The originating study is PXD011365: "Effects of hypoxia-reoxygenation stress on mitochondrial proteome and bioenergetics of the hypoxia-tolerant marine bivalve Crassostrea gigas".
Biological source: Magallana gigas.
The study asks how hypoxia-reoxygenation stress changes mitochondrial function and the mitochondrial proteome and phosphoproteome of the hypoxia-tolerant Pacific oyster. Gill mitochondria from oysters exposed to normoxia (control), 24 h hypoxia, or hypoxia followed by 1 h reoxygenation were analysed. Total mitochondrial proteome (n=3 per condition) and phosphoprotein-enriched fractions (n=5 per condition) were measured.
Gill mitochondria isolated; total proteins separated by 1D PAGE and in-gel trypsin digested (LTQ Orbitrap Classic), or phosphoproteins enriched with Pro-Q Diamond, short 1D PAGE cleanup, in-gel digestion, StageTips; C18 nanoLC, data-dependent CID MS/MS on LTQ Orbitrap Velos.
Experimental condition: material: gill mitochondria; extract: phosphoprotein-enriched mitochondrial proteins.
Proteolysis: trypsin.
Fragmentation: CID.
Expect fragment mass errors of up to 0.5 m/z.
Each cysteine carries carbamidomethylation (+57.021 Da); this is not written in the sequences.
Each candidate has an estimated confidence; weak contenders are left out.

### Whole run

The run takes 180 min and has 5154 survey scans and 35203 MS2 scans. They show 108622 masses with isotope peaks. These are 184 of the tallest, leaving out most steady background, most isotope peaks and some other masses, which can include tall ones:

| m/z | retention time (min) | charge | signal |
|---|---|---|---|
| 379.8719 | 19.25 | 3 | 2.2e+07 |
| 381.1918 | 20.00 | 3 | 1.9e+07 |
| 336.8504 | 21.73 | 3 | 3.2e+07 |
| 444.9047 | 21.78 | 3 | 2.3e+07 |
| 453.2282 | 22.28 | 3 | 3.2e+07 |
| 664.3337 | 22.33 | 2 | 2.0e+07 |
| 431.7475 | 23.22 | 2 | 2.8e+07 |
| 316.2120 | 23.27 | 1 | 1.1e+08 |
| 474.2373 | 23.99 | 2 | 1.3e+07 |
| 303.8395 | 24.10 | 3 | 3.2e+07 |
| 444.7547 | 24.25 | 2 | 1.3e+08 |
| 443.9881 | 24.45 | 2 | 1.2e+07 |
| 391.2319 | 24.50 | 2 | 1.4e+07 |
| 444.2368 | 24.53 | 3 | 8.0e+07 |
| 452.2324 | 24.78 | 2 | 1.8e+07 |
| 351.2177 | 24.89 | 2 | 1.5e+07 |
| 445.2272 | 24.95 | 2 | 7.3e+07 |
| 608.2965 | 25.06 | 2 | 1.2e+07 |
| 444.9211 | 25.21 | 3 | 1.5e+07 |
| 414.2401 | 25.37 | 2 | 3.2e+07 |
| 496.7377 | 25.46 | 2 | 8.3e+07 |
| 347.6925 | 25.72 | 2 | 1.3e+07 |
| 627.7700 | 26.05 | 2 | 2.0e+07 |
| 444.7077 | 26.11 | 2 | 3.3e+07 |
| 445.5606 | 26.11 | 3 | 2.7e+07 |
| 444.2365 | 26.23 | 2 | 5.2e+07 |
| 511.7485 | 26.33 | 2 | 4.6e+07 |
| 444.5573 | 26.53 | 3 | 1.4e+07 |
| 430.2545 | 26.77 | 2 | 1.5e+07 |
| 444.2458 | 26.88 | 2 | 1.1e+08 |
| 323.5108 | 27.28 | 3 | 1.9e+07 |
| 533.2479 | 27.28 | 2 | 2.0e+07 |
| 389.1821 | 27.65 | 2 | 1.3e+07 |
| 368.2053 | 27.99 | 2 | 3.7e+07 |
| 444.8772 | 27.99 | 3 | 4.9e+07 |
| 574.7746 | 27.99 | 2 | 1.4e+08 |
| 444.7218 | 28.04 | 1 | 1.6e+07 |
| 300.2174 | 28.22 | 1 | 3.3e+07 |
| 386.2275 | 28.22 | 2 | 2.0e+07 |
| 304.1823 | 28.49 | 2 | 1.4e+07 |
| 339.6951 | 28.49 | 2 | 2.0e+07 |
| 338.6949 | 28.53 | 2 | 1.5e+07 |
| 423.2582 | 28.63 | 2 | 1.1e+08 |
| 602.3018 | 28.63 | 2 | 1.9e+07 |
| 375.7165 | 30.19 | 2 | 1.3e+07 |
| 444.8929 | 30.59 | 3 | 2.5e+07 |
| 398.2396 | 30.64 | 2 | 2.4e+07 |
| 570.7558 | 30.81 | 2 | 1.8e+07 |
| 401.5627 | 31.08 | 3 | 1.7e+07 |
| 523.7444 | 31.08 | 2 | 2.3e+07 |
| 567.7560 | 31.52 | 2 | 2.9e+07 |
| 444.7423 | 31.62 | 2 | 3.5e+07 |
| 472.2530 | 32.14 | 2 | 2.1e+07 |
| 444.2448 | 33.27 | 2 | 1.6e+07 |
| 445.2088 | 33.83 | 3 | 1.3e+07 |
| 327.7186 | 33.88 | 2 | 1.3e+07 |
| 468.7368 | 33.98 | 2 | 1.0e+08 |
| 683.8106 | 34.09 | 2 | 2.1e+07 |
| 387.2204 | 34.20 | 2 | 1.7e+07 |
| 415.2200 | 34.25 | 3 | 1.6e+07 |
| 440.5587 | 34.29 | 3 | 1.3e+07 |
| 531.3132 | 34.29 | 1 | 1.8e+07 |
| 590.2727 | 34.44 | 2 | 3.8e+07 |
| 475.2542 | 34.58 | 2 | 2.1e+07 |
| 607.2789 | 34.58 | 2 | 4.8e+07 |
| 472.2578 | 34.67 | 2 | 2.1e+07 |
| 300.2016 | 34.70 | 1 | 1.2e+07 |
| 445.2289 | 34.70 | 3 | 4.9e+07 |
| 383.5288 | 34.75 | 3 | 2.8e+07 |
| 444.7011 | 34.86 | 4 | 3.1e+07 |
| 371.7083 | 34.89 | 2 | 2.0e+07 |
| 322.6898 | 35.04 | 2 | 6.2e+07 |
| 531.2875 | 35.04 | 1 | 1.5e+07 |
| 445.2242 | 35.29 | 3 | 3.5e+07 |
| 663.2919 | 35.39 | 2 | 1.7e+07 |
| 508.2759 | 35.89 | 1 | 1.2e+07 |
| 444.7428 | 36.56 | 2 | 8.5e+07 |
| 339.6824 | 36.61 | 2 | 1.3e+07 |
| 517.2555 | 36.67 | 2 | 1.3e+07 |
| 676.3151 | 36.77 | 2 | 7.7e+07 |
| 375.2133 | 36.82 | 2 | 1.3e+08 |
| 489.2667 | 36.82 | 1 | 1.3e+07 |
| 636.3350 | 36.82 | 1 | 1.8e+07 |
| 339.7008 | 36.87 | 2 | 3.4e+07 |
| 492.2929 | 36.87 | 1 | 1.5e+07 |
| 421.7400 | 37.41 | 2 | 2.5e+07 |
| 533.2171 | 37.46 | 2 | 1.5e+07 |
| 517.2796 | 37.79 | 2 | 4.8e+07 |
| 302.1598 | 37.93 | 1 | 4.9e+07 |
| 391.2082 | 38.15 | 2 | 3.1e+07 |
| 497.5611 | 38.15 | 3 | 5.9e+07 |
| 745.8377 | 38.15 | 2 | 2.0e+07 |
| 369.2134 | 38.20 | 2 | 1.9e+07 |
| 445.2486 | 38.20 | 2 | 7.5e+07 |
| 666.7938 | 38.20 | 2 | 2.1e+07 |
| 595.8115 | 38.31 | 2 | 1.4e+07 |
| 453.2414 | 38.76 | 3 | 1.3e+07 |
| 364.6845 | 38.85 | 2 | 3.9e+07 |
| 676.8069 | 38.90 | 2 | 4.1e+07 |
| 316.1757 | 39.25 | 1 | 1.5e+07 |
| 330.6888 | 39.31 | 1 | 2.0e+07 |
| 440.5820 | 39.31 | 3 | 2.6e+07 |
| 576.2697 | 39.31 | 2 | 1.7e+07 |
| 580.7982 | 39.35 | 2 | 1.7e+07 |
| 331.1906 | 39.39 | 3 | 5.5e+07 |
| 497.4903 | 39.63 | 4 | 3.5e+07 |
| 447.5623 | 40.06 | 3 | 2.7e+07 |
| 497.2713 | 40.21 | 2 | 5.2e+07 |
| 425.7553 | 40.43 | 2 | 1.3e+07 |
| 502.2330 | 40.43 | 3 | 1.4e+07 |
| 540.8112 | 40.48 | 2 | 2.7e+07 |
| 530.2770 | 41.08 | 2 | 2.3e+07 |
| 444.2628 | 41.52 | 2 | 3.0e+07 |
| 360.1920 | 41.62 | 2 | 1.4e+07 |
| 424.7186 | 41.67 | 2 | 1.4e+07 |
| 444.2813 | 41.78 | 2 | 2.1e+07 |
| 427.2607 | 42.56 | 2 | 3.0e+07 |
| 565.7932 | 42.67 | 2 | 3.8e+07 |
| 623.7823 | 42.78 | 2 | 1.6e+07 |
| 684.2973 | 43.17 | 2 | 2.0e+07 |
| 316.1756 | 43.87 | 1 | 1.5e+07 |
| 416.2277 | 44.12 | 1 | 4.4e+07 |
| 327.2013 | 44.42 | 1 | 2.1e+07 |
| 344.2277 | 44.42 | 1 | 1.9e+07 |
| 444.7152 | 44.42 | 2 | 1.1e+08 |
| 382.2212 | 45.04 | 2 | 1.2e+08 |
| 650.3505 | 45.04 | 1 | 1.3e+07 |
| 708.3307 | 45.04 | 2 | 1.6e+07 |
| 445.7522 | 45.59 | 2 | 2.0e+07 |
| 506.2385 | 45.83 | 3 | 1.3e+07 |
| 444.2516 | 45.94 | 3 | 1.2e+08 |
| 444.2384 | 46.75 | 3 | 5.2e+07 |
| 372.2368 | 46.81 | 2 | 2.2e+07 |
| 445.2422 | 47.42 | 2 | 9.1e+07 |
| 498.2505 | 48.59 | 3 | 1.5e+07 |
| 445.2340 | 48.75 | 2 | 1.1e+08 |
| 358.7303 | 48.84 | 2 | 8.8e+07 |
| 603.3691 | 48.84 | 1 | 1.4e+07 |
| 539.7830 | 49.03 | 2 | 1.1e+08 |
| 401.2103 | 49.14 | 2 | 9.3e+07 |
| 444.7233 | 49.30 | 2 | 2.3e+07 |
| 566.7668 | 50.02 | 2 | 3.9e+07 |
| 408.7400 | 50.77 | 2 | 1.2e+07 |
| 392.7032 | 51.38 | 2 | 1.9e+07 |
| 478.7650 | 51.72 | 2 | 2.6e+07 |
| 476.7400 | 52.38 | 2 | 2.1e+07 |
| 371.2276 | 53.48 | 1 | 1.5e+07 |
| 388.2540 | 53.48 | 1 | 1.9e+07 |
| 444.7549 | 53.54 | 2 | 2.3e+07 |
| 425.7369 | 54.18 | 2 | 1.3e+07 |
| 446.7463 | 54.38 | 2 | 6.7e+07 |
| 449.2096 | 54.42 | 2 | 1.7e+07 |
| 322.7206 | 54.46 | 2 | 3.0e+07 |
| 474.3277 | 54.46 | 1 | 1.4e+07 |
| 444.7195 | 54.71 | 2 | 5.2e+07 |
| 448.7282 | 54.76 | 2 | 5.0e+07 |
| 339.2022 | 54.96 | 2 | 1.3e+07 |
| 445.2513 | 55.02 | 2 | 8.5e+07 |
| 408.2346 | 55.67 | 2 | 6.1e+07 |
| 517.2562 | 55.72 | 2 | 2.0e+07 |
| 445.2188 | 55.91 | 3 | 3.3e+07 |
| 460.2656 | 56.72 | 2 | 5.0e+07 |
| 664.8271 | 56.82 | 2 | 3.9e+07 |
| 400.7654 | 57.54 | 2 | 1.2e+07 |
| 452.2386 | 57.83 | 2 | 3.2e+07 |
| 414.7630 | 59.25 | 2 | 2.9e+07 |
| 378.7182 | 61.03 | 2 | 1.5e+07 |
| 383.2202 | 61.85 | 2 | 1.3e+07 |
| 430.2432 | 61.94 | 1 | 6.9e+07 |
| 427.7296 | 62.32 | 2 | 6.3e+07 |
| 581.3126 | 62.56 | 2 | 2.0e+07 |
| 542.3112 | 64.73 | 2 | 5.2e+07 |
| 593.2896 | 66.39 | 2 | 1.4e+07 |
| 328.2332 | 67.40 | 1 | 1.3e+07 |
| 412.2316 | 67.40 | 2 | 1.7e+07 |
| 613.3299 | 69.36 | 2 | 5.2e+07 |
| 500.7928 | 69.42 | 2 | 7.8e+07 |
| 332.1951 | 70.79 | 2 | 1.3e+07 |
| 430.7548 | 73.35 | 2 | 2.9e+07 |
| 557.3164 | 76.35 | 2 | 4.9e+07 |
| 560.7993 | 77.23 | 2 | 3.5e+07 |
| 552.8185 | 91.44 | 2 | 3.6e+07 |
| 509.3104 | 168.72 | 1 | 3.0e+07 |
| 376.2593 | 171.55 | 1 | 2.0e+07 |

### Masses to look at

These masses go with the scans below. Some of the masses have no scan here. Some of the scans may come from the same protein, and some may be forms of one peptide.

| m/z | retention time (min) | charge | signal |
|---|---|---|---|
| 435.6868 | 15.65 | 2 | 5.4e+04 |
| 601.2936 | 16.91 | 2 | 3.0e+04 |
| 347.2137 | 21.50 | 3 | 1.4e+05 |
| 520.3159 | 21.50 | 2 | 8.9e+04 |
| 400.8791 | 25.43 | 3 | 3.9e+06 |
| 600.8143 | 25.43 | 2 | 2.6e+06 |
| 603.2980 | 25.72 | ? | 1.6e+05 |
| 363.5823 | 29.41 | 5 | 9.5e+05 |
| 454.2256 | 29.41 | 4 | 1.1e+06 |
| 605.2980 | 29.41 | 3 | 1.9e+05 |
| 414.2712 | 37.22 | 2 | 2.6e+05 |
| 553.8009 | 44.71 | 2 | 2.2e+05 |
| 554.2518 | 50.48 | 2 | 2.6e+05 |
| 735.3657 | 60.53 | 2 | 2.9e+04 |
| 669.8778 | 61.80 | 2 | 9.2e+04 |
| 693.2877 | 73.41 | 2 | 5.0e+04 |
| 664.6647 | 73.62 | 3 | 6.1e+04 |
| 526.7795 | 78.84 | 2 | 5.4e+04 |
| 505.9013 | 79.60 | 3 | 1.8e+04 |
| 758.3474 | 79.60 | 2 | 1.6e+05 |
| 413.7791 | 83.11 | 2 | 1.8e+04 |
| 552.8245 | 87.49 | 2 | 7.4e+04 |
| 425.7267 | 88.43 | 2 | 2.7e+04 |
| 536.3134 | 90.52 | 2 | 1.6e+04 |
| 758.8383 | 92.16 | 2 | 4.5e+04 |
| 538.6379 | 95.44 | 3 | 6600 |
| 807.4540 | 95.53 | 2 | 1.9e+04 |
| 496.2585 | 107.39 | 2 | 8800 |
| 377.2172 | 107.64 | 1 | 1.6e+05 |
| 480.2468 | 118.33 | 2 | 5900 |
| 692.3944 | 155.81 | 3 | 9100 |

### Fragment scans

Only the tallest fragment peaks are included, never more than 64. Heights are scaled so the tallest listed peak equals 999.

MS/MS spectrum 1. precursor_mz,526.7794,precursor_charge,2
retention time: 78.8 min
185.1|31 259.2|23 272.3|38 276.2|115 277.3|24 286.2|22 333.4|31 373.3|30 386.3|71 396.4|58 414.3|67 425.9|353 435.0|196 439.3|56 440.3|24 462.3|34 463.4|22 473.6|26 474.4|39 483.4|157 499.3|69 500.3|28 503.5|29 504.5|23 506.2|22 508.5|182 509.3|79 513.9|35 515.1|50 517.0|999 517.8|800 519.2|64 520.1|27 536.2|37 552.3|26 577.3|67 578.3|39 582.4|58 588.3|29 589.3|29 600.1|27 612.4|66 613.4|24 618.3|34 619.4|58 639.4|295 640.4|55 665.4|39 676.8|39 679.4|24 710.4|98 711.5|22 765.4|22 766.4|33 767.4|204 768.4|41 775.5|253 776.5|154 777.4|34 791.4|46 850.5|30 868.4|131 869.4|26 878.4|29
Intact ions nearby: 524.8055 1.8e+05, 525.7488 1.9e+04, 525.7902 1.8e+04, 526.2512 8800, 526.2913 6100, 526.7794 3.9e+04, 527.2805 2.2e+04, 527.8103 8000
Candidate peptides: {"SPTGAGFFIR": "99%"}
Identified fragments: 185.1 -> b2, 286.2 -> b3, 414.3 -> b5, 425.9 -> y8-H2O++, 435.0 -> y8++, 483.4 -> y9++, 582.4 -> y4, 618.3 -> b7, 639.4 -> y5, 640.4 -> y5 isotope, 710.4 -> y6, 711.5 -> y6 isotope, 765.4 -> b8, 767.4 -> y7, 768.4 -> y7 isotope, 868.4 -> y8, 869.4 -> y8 isotope, 878.4 -> b9

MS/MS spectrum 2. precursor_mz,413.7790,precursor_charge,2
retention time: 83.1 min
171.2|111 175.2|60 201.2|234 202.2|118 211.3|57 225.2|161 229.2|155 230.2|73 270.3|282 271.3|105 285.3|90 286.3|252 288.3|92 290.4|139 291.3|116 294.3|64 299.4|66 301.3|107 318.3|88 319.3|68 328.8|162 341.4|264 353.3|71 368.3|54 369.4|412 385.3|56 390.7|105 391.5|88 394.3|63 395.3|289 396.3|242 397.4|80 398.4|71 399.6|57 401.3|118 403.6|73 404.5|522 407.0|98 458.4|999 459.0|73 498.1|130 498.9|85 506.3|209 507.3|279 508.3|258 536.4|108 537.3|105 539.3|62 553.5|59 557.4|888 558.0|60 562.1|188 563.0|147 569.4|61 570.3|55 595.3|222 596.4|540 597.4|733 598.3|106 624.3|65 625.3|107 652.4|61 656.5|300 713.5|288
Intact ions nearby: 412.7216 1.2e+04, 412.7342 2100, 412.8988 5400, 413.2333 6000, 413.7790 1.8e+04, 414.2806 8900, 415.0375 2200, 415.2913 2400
Candidate peptides: {"IGVVGLLR": "99%"}
Identified fragments: 171.2 -> b2, 175.2 -> y1, 270.3 -> b3, 288.3 -> y2, 328.8 -> y6++, 369.4 -> b4, 401.3 -> y3, 404.5 -> parent-H2O++, 458.4 -> y4, 557.4 -> y5, 652.4 -> b7, 656.5 -> y6, 713.5 -> y7

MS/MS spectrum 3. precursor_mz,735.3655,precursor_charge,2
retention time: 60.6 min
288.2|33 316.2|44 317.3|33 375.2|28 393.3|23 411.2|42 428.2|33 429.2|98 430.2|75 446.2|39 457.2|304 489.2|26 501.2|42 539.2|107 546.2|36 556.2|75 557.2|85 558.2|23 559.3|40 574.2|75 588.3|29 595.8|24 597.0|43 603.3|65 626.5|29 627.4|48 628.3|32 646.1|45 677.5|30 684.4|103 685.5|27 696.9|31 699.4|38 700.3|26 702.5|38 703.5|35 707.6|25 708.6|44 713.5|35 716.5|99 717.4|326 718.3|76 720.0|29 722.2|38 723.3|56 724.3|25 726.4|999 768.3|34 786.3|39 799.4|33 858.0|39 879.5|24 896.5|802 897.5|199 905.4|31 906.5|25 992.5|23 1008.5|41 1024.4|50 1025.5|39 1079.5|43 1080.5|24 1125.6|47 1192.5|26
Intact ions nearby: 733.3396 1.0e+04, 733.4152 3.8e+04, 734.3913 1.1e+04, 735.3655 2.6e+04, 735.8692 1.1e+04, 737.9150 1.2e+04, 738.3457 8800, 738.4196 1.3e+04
Candidate peptides: {"QSETQPDGPELLR": "99%"}
Identified fragments: 288.2 -> y2, 428.2 -> b4-H2O, 429.2 -> b4-NH3, 446.2 -> b4, 546.2 -> a5, 556.2 -> b5-H2O, 557.2 -> b5-NH3, 558.2 -> b5-NH3 isotope, 574.2 -> b5, 627.4 -> y5, 684.4 -> y6, 685.5 -> y6 isotope, 726.4 -> parent-H2O++, 768.3 -> b7-H2O, 786.3 -> b7, 799.4 -> y7, 879.5 -> y8-NH3, 896.5 -> y8, 897.5 -> y8 isotope, 1125.6 -> y10

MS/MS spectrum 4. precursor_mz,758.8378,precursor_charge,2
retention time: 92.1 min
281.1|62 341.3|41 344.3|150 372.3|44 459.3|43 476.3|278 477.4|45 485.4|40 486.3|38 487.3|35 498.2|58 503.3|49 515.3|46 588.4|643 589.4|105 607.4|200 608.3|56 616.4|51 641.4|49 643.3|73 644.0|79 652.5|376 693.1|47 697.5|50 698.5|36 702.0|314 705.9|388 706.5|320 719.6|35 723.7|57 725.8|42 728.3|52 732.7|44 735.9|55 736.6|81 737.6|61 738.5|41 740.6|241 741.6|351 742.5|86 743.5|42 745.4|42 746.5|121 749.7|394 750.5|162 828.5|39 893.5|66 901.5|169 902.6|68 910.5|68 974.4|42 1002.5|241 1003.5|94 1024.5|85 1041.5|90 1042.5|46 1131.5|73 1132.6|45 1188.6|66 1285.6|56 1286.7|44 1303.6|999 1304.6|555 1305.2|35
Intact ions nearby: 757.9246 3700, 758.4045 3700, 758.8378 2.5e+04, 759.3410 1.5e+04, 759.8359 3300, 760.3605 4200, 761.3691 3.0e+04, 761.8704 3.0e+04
Candidate peptides: {"NVN[+0.9840]GETFFMSQNK": "99%"}
Identified fragments: 372.3 -> y3-NH3, 459.3 -> y4-NH3, 476.3 -> y4, 477.4 -> y4 isotope, 498.2 -> b5-NH3, 515.3 -> b5, 588.4 -> a6, 607.4 -> y5, 608.3 -> y5 isotope, 616.4 -> b6, 652.5 -> y11++, 702.0 -> y12++, 745.4 -> b7-H2O, 746.5 -> b7-NH3, 749.7 -> parent-H2O++, 893.5 -> b8-NH3, 901.5 -> y7, 902.6 -> y7 isotope, 910.5 -> b8, 1002.5 -> y8, 1003.5 -> y8 isotope, 1024.5 -> b9-NH3, 1041.5 -> b9, 1042.5 -> b9 isotope, 1188.6 -> y10, 1285.6 -> y11-H2O, 1286.7 -> y11-H2O isotope, 1303.6 -> y11, 1304.6 -> y11 isotope

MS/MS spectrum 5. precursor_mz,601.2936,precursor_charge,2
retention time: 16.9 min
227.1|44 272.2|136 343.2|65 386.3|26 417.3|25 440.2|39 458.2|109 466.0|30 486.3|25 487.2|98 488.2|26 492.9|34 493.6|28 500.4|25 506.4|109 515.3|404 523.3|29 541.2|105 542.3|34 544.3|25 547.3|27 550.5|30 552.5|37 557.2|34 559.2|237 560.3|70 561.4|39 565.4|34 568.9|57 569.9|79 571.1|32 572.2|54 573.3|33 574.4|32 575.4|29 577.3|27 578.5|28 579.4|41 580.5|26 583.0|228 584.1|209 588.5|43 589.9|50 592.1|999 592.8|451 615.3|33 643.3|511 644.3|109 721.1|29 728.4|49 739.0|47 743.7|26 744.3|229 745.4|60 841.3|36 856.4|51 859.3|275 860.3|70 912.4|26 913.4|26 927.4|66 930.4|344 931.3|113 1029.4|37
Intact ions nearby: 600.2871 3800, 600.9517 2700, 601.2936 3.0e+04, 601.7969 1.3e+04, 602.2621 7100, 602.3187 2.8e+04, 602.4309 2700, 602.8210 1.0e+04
Candidate peptides: {"TAVADTPENQR": "99%"}
Identified fragments: 272.2 -> b3, 343.2 -> b4, 417.3 -> y3, 440.2 -> b5-H2O, 458.2 -> b5, 506.4 -> y9-H2O++, 515.3 -> y9++, 541.2 -> b6-H2O, 542.3 -> b6-H2O isotope, 559.2 -> b6, 560.3 -> b6 isotope, 592.1 -> parent-H2O++, 643.3 -> y5, 644.3 -> y5 isotope, 744.3 -> y6, 745.4 -> y6 isotope, 859.3 -> y7, 860.3 -> y7 isotope, 912.4 -> y8-H2O, 930.4 -> y8, 931.3 -> y8 isotope, 1029.4 -> y9

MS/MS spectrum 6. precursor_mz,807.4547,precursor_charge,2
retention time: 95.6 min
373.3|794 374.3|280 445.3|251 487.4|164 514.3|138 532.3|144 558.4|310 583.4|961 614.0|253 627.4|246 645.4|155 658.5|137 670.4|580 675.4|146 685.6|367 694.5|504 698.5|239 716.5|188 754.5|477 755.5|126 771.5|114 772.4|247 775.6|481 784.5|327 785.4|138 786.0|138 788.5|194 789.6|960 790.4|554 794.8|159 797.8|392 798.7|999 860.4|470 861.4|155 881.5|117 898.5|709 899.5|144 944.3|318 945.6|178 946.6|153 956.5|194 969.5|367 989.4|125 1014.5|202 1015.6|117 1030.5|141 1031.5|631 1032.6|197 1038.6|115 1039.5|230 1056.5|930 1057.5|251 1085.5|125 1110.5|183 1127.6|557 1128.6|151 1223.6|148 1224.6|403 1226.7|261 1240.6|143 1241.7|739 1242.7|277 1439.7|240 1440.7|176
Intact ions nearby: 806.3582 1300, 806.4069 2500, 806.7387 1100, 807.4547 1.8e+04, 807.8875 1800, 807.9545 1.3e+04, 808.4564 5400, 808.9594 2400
Candidate peptides: {"IIFIASANNSPLPTR": "99%"}
Identified fragments: 373.3 -> y3, 487.4 -> b4, 558.4 -> b5, 583.4 -> y5, 627.4 -> b6-H2O, 645.4 -> b6, 670.4 -> y6, 694.5 -> y13++, 716.5 -> b7, 784.5 -> y7, 785.4 -> y7 isotope, 798.7 -> parent-H2O++, 898.5 -> y8, 899.5 -> y8 isotope, 969.5 -> y9, 1014.5 -> b10-NH3, 1015.6 -> b10-NH3 isotope, 1031.5 -> b10, 1032.6 -> b10 isotope, 1038.6 -> y10-H2O, 1039.5 -> y10-NH3, 1056.5 -> y10, 1057.5 -> y10 isotope, 1110.5 -> b11-H2O or y11-NH3, 1127.6 -> y11, 1223.6 -> y12-NH3 or b12-H2O, 1224.6 -> b12-NH3, 1240.6 -> y12, 1241.7 -> b12, 1242.7 -> b12 isotope, 1439.7 -> b14, 1440.7 -> b14 isotope

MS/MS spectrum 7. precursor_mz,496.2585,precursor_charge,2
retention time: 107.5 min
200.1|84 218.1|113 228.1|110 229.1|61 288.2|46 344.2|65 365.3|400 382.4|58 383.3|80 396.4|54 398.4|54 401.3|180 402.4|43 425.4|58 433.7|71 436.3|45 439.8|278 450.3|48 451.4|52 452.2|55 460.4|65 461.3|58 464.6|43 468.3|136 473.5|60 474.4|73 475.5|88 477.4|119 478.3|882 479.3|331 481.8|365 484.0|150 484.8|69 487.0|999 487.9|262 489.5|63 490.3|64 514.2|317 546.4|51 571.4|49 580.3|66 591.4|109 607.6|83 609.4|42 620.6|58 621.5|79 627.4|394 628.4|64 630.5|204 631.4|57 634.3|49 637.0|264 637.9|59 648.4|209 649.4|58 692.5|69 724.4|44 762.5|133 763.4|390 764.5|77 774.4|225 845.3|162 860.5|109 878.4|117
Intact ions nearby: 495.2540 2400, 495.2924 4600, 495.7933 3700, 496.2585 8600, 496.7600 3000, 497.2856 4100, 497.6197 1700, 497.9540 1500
Candidate peptides: {"[+42.0106]-ADDGILFAK": "99%"}
Identified fragments: 200.1 -> y2-H2O, 218.1 -> y2, 229.1 -> b2, 344.2 -> b3, 365.3 -> y3, 382.4 -> y7++, 401.3 -> b4, 402.4 -> b4 isotope, 439.8 -> y8++, 478.3 -> y4, 479.3 -> y4 isotope, 487.0 -> parent-H2O++, 514.2 -> b5, 591.4 -> y5, 609.4 -> b6-H2O, 627.4 -> b6, 628.4 -> b6 isotope, 648.4 -> y6, 649.4 -> y6 isotope, 763.4 -> y7, 764.5 -> y7 isotope, 774.4 -> b7, 845.3 -> b8, 860.5 -> y8-H2O, 878.4 -> y8

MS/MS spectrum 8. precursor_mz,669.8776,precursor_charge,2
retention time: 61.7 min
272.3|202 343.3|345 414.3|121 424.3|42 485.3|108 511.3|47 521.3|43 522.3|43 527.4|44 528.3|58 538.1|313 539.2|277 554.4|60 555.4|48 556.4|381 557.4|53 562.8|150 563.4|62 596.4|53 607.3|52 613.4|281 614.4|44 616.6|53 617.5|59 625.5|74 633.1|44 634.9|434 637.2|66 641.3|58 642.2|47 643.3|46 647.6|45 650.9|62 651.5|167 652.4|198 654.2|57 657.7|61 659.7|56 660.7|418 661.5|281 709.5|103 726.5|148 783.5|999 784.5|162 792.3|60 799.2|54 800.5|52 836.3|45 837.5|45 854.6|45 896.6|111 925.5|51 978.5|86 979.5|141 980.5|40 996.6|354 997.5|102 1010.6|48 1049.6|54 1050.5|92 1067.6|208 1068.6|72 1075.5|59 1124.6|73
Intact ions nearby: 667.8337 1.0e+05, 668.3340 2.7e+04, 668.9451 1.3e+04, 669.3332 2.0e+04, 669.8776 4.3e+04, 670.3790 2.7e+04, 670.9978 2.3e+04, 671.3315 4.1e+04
Candidate peptides: {"TLNNIGIQAAAPR": "99%"}
Identified fragments: 272.3 -> y2, 343.3 -> y3, 414.3 -> y4, 485.3 -> y5, 528.3 -> a5, 556.4 -> b5, 557.4 -> b5 isotope, 562.8 -> y11++, 613.4 -> y6 or b6, 660.7 -> parent-H2O++, 709.5 -> b7-NH3 or y7-NH3, 726.5 -> y7 or b7, 783.5 -> y8, 784.5 -> y8 isotope, 854.6 -> b8, 896.6 -> y9, 925.5 -> b9, 978.5 -> b10-H2O, 979.5 -> b10-NH3, 980.5 -> b10-NH3 isotope, 996.6 -> b10, 997.5 -> b10 isotope, 1010.6 -> y10, 1049.6 -> b11-H2O, 1050.5 -> b11-NH3, 1067.6 -> b11, 1068.6 -> b11 isotope, 1124.6 -> y11

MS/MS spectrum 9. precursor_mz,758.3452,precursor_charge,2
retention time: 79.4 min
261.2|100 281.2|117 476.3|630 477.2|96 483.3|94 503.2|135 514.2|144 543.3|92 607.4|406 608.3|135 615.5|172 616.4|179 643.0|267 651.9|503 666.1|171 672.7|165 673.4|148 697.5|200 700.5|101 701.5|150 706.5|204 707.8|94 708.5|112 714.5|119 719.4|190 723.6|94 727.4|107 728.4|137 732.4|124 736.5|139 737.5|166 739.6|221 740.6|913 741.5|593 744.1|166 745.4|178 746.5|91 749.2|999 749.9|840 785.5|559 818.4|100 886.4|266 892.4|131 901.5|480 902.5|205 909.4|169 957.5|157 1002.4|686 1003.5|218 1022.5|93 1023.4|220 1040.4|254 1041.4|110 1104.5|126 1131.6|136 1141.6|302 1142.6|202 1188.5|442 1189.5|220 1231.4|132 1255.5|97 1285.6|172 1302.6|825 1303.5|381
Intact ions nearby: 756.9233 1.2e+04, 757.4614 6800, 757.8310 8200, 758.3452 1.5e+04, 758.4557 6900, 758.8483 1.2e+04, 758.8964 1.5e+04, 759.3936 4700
Compared with scan 4, the neutral mass is about 0.99 Da lighter. Recurring here: scan 4's y4, y5, y7, y8 and y10.
Candidate peptides: {"NVNGETFFMSQNK": "99%"}
Identified fragments: 261.2 -> y2, 476.3 -> y4, 477.2 -> y4 isotope, 514.2 -> b5, 607.4 -> y5, 608.3 -> y5 isotope, 651.9 -> y11++, 701.5 -> y12++, 745.4 -> b7-NH3, 746.5 -> b7-NH3 isotope, 749.2 -> parent-H2O++, 892.4 -> b8-NH3, 901.5 -> y7, 902.5 -> y7 isotope, 909.4 -> b8, 1002.4 -> y8, 1003.5 -> y8 isotope, 1022.5 -> b9-H2O, 1023.4 -> b9-NH3, 1040.4 -> b9, 1041.4 -> b9 isotope, 1131.6 -> y9, 1188.5 -> y10, 1189.5 -> y10 isotope, 1255.5 -> b11, 1285.6 -> y11-NH3, 1302.6 -> y11, 1303.5 -> y11 isotope

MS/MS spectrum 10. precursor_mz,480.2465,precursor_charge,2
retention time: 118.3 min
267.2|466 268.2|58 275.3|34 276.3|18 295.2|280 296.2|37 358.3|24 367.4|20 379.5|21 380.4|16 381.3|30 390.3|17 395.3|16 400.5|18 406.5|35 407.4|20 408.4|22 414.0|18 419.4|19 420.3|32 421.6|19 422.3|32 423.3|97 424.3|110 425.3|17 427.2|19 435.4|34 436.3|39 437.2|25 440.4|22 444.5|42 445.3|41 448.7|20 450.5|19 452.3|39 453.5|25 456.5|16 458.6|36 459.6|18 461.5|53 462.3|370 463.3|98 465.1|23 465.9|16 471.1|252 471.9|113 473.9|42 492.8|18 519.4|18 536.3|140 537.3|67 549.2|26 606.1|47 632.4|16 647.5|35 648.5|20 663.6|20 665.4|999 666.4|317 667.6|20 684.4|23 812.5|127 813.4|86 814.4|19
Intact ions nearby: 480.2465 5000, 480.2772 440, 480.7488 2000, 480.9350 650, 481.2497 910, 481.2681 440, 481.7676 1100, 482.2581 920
Candidate peptides: {"FFELFEK": "99%"}
Identified fragments: 267.2 -> a2, 295.2 -> b2, 423.3 -> y3, 424.3 -> b3, 425.3 -> b3 isotope, 471.1 -> parent-H2O++, 536.3 -> y4, 537.3 -> b4, 665.4 -> y5, 666.4 -> y5 isotope, 684.4 -> b5, 812.5 -> y6, 813.4 -> b6, 814.4 -> b6 isotope

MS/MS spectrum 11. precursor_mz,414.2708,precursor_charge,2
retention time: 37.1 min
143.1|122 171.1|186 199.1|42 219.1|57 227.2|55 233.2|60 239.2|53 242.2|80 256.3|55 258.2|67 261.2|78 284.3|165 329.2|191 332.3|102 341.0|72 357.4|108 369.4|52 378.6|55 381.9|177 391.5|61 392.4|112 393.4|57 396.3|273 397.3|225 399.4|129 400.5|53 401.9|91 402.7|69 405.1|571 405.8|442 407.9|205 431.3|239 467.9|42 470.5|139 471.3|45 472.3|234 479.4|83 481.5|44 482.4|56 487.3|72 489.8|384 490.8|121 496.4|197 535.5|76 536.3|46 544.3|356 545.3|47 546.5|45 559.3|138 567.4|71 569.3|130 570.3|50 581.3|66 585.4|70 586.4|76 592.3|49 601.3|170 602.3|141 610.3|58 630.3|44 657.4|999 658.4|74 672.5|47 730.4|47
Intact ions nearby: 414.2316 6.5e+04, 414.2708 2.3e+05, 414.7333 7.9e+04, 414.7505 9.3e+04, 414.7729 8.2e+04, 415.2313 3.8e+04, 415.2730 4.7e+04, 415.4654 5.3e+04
Candidate peptides: {"AVILVANK": "99%"}
Identified fragments: 143.1 -> a2, 171.1 -> b2, 256.3 -> a3, 261.2 -> y2, 284.3 -> b3, 329.2 -> y6++, 332.3 -> y3, 405.1 -> parent-H2O++, 431.3 -> y4, 496.4 -> b5, 544.3 -> y5, 545.3 -> y5 isotope, 567.4 -> b6, 657.4 -> y6, 658.4 -> y6 isotope

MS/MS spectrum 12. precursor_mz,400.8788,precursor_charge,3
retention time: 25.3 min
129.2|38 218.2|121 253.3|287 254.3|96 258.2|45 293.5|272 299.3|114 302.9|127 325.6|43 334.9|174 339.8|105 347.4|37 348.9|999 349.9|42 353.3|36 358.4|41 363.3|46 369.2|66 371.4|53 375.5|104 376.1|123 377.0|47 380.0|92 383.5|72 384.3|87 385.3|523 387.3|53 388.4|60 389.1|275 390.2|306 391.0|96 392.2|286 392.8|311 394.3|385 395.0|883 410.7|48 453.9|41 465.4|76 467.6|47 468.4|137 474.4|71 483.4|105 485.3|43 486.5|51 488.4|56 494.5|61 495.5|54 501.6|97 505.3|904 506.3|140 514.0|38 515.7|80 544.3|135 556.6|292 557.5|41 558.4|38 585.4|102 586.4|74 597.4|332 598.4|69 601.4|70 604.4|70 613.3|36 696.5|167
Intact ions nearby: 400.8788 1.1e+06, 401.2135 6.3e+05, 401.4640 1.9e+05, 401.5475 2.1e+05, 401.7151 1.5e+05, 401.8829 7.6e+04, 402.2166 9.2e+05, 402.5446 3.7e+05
Candidate peptides: {"RPVDEVTGEAK": "99%"}
Identified fragments: 218.2 -> y2, 253.3 -> y5++, 299.3 -> b5++, 302.9 -> y6++, 339.8 -> b6-H2O++, 348.9 -> b6++, 353.3 -> b3, 395.0 -> parent-H2O+++, 468.4 -> b4, 474.4 -> y9++, 483.4 -> b9-H2O++, 505.3 -> y5, 506.3 -> y5 isotope, 597.4 -> b5, 598.4 -> b5 isotope, 604.4 -> y6, 696.5 -> b6

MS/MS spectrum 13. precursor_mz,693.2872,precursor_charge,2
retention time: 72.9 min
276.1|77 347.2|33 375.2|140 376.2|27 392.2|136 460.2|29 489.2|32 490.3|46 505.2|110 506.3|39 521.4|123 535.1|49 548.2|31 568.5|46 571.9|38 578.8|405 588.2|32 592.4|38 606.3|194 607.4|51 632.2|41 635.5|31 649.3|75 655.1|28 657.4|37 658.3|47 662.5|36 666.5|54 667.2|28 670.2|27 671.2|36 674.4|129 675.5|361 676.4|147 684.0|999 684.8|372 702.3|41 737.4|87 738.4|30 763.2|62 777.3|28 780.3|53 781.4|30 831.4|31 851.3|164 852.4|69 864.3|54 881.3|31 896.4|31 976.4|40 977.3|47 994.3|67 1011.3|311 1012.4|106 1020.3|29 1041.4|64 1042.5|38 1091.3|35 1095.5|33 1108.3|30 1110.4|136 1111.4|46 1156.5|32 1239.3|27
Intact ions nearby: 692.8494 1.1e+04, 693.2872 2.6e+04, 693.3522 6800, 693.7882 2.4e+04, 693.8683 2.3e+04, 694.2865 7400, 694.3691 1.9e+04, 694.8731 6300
Candidate peptides: {"CDVCNMTLNMK": "99%"}
Identified fragments: 276.1 -> b2, 347.2 -> a3, 375.2 -> b3, 376.2 -> b3 isotope, 392.2 -> y3, 505.2 -> y4, 535.1 -> b4, 588.2 -> y5-H2O, 606.3 -> y5, 607.4 -> y5 isotope, 632.2 -> b5-NH3, 649.3 -> b5, 684.0 -> parent-H2O++, 737.4 -> y6, 738.4 -> y6 isotope, 763.2 -> b6-NH3, 780.3 -> b6, 781.4 -> b6 isotope, 851.3 -> y7, 852.4 -> y7 isotope, 864.3 -> b7-NH3, 881.3 -> b7, 976.4 -> b8-H2O, 977.3 -> b8-NH3, 1011.3 -> y8, 1012.4 -> y8 isotope, 1091.3 -> b9-NH3, 1108.3 -> b9, 1110.4 -> y9, 1111.4 -> y9 isotope, 1239.3 -> b10

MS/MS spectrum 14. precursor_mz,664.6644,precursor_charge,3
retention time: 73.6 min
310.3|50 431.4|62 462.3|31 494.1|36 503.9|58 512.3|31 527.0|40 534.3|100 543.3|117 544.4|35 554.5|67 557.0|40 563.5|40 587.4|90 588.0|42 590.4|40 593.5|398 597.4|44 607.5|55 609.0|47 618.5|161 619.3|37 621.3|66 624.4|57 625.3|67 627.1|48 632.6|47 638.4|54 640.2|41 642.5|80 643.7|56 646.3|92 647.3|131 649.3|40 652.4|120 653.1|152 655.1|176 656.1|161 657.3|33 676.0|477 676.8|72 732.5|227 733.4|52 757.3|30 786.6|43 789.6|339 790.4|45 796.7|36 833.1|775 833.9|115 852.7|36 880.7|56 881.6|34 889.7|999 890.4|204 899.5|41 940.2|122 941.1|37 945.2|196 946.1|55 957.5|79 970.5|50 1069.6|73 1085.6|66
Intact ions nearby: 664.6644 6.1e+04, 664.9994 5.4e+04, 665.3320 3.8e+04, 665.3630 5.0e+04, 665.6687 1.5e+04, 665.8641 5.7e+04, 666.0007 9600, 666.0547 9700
Candidate peptides: {"LTLSNIDQTSERGDGMVR": "99%"}
Identified fragments: 462.3 -> y4, 503.9 -> y9++, 554.5 -> y10++, 593.5 -> y16+++, 618.5 -> y11++, 624.4 -> b6-H2O, 625.3 -> b6-NH3, 642.5 -> b6, 676.0 -> y12++, 732.5 -> y13++, 789.6 -> y14++, 833.1 -> y15++, 889.7 -> y16++, 940.2 -> y17++

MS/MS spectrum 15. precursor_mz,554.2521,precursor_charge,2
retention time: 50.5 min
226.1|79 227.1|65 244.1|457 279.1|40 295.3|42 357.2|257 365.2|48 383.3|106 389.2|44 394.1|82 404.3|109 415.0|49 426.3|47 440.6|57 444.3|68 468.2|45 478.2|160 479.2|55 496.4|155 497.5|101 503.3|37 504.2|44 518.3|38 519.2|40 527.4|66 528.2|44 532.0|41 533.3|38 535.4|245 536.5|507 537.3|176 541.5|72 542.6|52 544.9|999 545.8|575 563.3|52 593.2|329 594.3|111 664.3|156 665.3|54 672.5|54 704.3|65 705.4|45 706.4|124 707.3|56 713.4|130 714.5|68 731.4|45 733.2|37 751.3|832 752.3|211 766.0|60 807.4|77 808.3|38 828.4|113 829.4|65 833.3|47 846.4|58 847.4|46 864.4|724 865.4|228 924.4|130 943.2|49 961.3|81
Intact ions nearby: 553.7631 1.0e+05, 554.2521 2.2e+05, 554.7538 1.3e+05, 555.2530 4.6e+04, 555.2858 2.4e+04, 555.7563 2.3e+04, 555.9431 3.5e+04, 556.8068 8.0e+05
Candidate peptides: {"DQLSEMEQK": "99%"}
Identified fragments: 226.1 -> b2-H2O, 244.1 -> b2, 357.2 -> b3, 404.3 -> y3, 444.3 -> b4, 535.4 -> y4, 544.9 -> parent-H2O++, 664.3 -> y5, 665.3 -> y5 isotope, 704.3 -> b6, 733.2 -> y6-H2O, 751.3 -> y6, 752.3 -> y6 isotope, 833.3 -> b7, 846.4 -> y7-H2O, 864.4 -> y7, 865.4 -> y7 isotope, 961.3 -> b8

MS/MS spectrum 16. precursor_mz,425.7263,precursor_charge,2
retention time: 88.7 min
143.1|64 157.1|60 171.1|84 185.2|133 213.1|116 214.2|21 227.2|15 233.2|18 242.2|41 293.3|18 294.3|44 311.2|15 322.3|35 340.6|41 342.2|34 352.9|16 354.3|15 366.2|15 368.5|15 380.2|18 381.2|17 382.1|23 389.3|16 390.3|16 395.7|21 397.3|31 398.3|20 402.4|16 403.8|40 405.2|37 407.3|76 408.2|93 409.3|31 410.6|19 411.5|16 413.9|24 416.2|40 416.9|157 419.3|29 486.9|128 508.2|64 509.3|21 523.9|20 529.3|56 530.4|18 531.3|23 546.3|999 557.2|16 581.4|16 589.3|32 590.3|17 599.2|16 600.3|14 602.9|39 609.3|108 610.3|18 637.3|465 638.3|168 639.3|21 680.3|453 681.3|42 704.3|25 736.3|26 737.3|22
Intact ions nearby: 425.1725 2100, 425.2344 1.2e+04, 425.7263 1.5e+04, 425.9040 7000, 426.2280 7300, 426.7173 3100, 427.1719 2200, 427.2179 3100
Candidate peptides: unknown

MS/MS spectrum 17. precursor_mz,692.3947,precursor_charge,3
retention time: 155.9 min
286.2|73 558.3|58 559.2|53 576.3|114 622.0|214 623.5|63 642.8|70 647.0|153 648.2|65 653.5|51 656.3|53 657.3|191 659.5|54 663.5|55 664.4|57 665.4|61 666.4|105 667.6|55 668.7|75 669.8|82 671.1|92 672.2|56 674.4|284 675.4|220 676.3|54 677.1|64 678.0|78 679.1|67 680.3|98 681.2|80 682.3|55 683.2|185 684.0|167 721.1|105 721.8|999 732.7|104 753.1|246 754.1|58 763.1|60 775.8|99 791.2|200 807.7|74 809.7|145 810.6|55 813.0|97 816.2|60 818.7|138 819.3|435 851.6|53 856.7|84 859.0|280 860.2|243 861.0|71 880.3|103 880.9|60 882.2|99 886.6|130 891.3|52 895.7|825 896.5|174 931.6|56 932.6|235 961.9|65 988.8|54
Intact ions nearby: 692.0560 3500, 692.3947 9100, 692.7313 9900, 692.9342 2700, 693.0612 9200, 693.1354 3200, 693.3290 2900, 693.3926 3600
Candidate peptides: {"VWATLLVRPEFLFDIQK": "99%"}
Identified fragments: 286.2 -> b2, 647.0 -> y10++, 657.3 -> b11++, 666.4 -> b6-H2O, 667.6 -> b6-H2O isotope, 753.1 -> y12++, 809.7 -> y13++, 886.6 -> y15-H2O++, 895.7 -> y15++, 988.8 -> y16++

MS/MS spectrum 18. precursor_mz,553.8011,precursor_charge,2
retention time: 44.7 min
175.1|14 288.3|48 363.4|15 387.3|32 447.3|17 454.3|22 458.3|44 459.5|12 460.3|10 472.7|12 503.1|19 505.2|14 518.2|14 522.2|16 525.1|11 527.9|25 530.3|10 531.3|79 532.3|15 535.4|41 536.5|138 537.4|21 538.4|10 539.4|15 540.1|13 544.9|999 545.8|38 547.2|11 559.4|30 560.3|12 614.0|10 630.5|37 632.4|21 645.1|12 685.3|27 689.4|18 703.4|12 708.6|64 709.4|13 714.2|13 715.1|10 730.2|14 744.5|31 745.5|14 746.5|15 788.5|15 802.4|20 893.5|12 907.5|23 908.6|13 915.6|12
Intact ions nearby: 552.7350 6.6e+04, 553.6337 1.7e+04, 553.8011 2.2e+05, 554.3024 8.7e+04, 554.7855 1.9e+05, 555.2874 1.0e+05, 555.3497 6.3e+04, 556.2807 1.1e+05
Candidate peptides: {"QAYNATAVIR": "99%"}
Identified fragments: 288.3 -> y2, 387.3 -> y3, 454.3 -> y8++, 458.3 -> y4, 459.5 -> y4 isotope, 531.3 -> b5-NH3, 532.3 -> b5-NH3 isotope, 544.9 -> parent-H2O++, 559.4 -> y5, 560.3 -> y5 isotope, 630.5 -> y6, 632.4 -> b6-NH3, 744.5 -> y7, 745.5 -> y7 isotope, 907.5 -> y8, 908.6 -> y8 isotope

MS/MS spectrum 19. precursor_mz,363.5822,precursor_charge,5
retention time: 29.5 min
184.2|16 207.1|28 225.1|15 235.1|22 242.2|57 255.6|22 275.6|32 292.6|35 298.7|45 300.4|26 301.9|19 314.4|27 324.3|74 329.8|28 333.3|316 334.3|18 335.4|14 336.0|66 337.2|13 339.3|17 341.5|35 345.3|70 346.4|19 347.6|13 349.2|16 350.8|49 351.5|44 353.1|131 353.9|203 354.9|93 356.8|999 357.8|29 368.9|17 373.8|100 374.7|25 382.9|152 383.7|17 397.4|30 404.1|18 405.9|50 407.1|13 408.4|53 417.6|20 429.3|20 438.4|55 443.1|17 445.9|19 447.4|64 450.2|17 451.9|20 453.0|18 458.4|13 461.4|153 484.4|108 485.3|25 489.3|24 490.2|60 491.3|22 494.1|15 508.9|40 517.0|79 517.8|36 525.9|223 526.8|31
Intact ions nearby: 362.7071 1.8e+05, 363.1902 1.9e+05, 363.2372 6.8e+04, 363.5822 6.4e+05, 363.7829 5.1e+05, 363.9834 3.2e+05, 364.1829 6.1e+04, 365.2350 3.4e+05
Candidate peptides: {"ALKDHLDQEVDHHEK": "90%"}
Identified fragments: 333.3 -> y5++, 382.9 -> y6++, 461.4 -> b8++, 525.9 -> b9++

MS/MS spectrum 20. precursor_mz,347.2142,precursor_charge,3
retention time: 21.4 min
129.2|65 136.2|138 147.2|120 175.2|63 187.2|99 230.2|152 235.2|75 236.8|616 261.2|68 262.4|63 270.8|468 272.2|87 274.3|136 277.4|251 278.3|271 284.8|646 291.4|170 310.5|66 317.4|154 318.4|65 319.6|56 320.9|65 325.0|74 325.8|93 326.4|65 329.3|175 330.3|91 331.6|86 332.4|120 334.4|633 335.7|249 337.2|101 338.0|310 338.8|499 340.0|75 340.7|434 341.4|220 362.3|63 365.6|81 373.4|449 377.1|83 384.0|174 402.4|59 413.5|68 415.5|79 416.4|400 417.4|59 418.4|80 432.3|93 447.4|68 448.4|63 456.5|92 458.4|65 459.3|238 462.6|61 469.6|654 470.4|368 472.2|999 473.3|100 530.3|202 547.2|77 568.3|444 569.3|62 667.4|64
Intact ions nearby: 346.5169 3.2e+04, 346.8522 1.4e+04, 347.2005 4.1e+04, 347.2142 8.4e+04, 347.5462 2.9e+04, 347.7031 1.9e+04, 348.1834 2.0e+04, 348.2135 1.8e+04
Candidate peptides: {"KQDPVVVVR": "99%"}
Identified fragments: 175.2 -> y1, 235.2 -> b4++, 236.8 -> y4++, 274.3 -> y2, 284.8 -> b5++, 334.4 -> b6++, 341.4 -> parent-H2O+++, 373.4 -> y3, 384.0 -> b7++, 456.5 -> y8++, 472.2 -> y4, 473.3 -> y4 isotope, 568.3 -> b5, 569.3 -> b5 isotope, 667.4 -> b6

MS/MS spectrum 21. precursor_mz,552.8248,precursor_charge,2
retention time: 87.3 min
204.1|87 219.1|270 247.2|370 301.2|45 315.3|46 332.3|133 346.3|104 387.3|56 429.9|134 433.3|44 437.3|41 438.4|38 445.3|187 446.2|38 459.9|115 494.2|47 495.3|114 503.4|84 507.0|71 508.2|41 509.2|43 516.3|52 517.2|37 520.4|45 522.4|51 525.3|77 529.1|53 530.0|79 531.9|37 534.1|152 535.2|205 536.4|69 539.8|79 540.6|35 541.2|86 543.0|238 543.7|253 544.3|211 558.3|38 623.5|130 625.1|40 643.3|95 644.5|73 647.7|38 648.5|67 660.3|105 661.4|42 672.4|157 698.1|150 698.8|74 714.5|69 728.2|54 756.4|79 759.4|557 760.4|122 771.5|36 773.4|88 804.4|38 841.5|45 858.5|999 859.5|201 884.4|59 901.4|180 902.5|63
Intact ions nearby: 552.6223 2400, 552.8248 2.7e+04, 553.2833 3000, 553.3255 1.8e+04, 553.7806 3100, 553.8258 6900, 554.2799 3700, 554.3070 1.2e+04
Candidate peptides: {"VFVSNLLQGK": "99%"}
Identified fragments: 204.1 -> y2, 219.1 -> a2, 247.2 -> b2, 332.3 -> y3, 346.3 -> b3, 429.9 -> y8++, 433.3 -> b4, 445.3 -> y4, 446.2 -> y4 isotope, 503.4 -> y9++, 543.7 -> parent-H2O++, 558.3 -> y5, 643.3 -> b6-NH3, 660.3 -> b6, 661.4 -> b6 isotope, 672.4 -> y6, 756.4 -> b7-NH3, 759.4 -> y7, 760.4 -> y7 isotope, 773.4 -> b7, 841.5 -> y8-NH3, 858.5 -> y8, 859.5 -> y8 isotope, 884.4 -> b8-NH3, 901.4 -> b8, 902.5 -> b8 isotope

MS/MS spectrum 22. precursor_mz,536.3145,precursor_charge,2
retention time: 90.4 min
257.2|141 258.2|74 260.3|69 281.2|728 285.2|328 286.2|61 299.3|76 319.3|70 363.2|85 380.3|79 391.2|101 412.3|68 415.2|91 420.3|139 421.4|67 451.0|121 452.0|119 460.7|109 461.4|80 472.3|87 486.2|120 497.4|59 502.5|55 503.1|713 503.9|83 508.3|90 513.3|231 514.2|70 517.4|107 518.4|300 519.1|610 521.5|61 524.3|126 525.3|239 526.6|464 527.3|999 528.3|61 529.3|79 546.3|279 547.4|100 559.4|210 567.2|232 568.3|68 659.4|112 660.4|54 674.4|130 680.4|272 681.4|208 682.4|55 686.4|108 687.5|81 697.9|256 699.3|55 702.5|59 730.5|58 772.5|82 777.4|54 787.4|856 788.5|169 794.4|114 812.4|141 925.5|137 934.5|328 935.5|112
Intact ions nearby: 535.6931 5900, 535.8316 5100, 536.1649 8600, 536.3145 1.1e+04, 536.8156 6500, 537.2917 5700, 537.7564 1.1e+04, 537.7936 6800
Candidate peptides: {"HFLDVSIIK": "99%"}
Identified fragments: 257.2 -> a2 or b4++, 260.3 -> y2, 285.2 -> b2, 380.3 -> b3-H2O, 513.3 -> b4, 514.2 -> b4 isotope, 527.3 -> parent-H2O++, 559.4 -> y5, 674.4 -> y6, 699.3 -> b6, 787.4 -> y7, 788.5 -> y7 isotope, 794.4 -> b7-H2O, 812.4 -> b7, 925.5 -> b8, 934.5 -> y8, 935.5 -> y8 isotope

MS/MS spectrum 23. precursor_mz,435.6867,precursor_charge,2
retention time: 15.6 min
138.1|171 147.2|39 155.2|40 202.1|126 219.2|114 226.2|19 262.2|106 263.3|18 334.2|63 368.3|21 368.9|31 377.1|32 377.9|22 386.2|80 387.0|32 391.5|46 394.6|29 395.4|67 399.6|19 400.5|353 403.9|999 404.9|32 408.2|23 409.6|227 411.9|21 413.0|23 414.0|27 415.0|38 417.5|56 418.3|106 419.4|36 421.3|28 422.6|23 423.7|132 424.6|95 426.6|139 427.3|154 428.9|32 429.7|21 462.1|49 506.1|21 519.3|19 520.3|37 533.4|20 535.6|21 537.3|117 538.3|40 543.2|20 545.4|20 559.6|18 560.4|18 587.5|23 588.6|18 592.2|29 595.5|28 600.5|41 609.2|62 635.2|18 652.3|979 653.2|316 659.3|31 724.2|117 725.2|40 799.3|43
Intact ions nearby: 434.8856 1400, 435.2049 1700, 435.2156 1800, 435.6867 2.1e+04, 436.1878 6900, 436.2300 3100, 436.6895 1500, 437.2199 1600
Candidate peptides: {"AM[+15.9949]DQFDK": "99%"}
Identified fragments: 147.2 -> y1, 219.2 -> b2, 262.2 -> y2, 334.2 -> b3, 400.5 -> y6++, 426.6 -> parent-H2O++, 462.1 -> b4, 520.3 -> y4-NH3, 537.3 -> y4, 538.3 -> y4 isotope, 592.2 -> b5-NH3, 609.2 -> b5, 652.3 -> y5, 653.2 -> y5 isotope, 724.2 -> b6, 725.2 -> b6 isotope, 799.3 -> y6

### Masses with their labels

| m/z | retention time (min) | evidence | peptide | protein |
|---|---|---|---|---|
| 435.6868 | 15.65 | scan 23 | AM[+15.9949]DQFDK | Sema domain-containing protein (A0A8W8LTF4) |
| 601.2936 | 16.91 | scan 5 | TAVADTPENQR | LIM and SH3 domain protein Lasp (K1QNP7) |
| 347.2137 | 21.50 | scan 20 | KQDPVVVVR | SH3 domain-containing protein (A0A8W8I9T0) |
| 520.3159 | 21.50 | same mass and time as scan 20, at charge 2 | KQDPVVVVR | SH3 domain-containing protein (A0A8W8I9T0) |
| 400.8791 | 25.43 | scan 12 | RPVDEVTGEAK | Sema domain-containing protein (A0A8W8LTF4) |
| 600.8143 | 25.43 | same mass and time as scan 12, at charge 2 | RPVDEVTGEAK | Sema domain-containing protein (A0A8W8LTF4) |
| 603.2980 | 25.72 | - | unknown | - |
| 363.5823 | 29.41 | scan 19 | ALKDHLDQEVDHHEK | ATP synthase F1 subunit epsilon (A0A8W8NUA7) |
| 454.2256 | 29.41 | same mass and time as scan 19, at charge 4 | ALKDHLDQEVDHHEK | ATP synthase F1 subunit epsilon (A0A8W8NUA7) |
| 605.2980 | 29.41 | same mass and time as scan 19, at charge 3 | ALKDHLDQEVDHHEK | ATP synthase F1 subunit epsilon (A0A8W8NUA7) |
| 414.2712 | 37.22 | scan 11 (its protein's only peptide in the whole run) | AVILVANK | GTP-binding protein GEM (K1R6C0) (rests on one peptide) |
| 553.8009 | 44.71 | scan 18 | QAYNATAVIR | Protein kinase domain-containing protein (A0A8W8LX77) |
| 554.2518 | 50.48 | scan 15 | DQLSEMEQK | LIM and SH3 domain protein Lasp (K1QNP7) |
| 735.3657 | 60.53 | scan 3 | QSETQPDGPELLR | Uncharacterized protein (K1PIF9) |
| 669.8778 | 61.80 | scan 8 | TLNNIGIQAAAPR | Uncharacterized protein (K1PIF9) |
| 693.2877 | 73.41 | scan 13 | CDVCNMTLNMK | a variant or close relative of LIM and SH3 domain protein Lasp (K1QNP7) |
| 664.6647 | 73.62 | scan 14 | LTLSNIDQTSERGDGMVR | Sema domain-containing protein (A0A8W8LTF4) |
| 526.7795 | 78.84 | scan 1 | SPTGAGFFIR | Uncharacterized protein (K1PIF9) |
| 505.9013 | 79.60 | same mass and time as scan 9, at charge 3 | NVNGETFFMSQNK | Sema domain-containing protein (A0A8W8LTF4) |
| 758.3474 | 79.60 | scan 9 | NVNGETFFMSQNK | Sema domain-containing protein (A0A8W8LTF4) |
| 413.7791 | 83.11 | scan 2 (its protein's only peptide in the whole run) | IGVVGLLR | Uncharacterized protein (A0A8W8LS03) (rests on one peptide) |
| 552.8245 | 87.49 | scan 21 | VFVSNLLQGK | Uncharacterized protein (K1PIF9) |
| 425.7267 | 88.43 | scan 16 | unknown | - |
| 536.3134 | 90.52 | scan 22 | HFLDVSIIK | beta-N-acetylhexosaminidase (K1Q6V0) |
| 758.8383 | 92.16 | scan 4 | NVN[+0.9840]GETFFMSQNK | Sema domain-containing protein (A0A8W8LTF4) |
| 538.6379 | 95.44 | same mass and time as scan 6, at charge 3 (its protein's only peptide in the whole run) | IIFIASANNSPLPTR | Uncharacterized protein (A0A8W8J7T8) (rests on one peptide) |
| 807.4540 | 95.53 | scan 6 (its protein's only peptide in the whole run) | IIFIASANNSPLPTR | Uncharacterized protein (A0A8W8J7T8) (rests on one peptide) |
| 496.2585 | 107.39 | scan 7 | [+42.0106]-ADDGILFAK | 1-phosphatidylinositol 4-kinase (K1QWM1) |
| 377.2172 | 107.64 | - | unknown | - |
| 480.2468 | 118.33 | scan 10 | FFELFEK | Inositol hexakisphosphate and diphosphoinositol-pentakisphosphate kinase (A0A8W8J6T1) |
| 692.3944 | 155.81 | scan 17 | VWATLLVRPEFLFDIQK | Sema domain-containing protein (A0A8W8LTF4) |

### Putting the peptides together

- Scans 1, 3, 8 and 21: 4 peptides of Uncharacterized protein (CGI_10013932, K1PIF9, Magallana gigas). These scans cover residues 52-61, 226-238, 381-393 and 533-542 of its 543 residues.
- Scans 4, 9, 12, 14, 17 and 23: 5 peptides of Sema domain-containing protein (A0A8W8LTF4, Magallana gigas). These scans cover residues 450-462, 1320-1326, 1439-1449, 1528-1545 and 1705-1721 of its 1852 residues.
- Scans 5, 13 and 15: 3 peptides of LIM and SH3 domain protein Lasp (CGI_10024066, K1QNP7, Magallana gigas) or of its close relatives.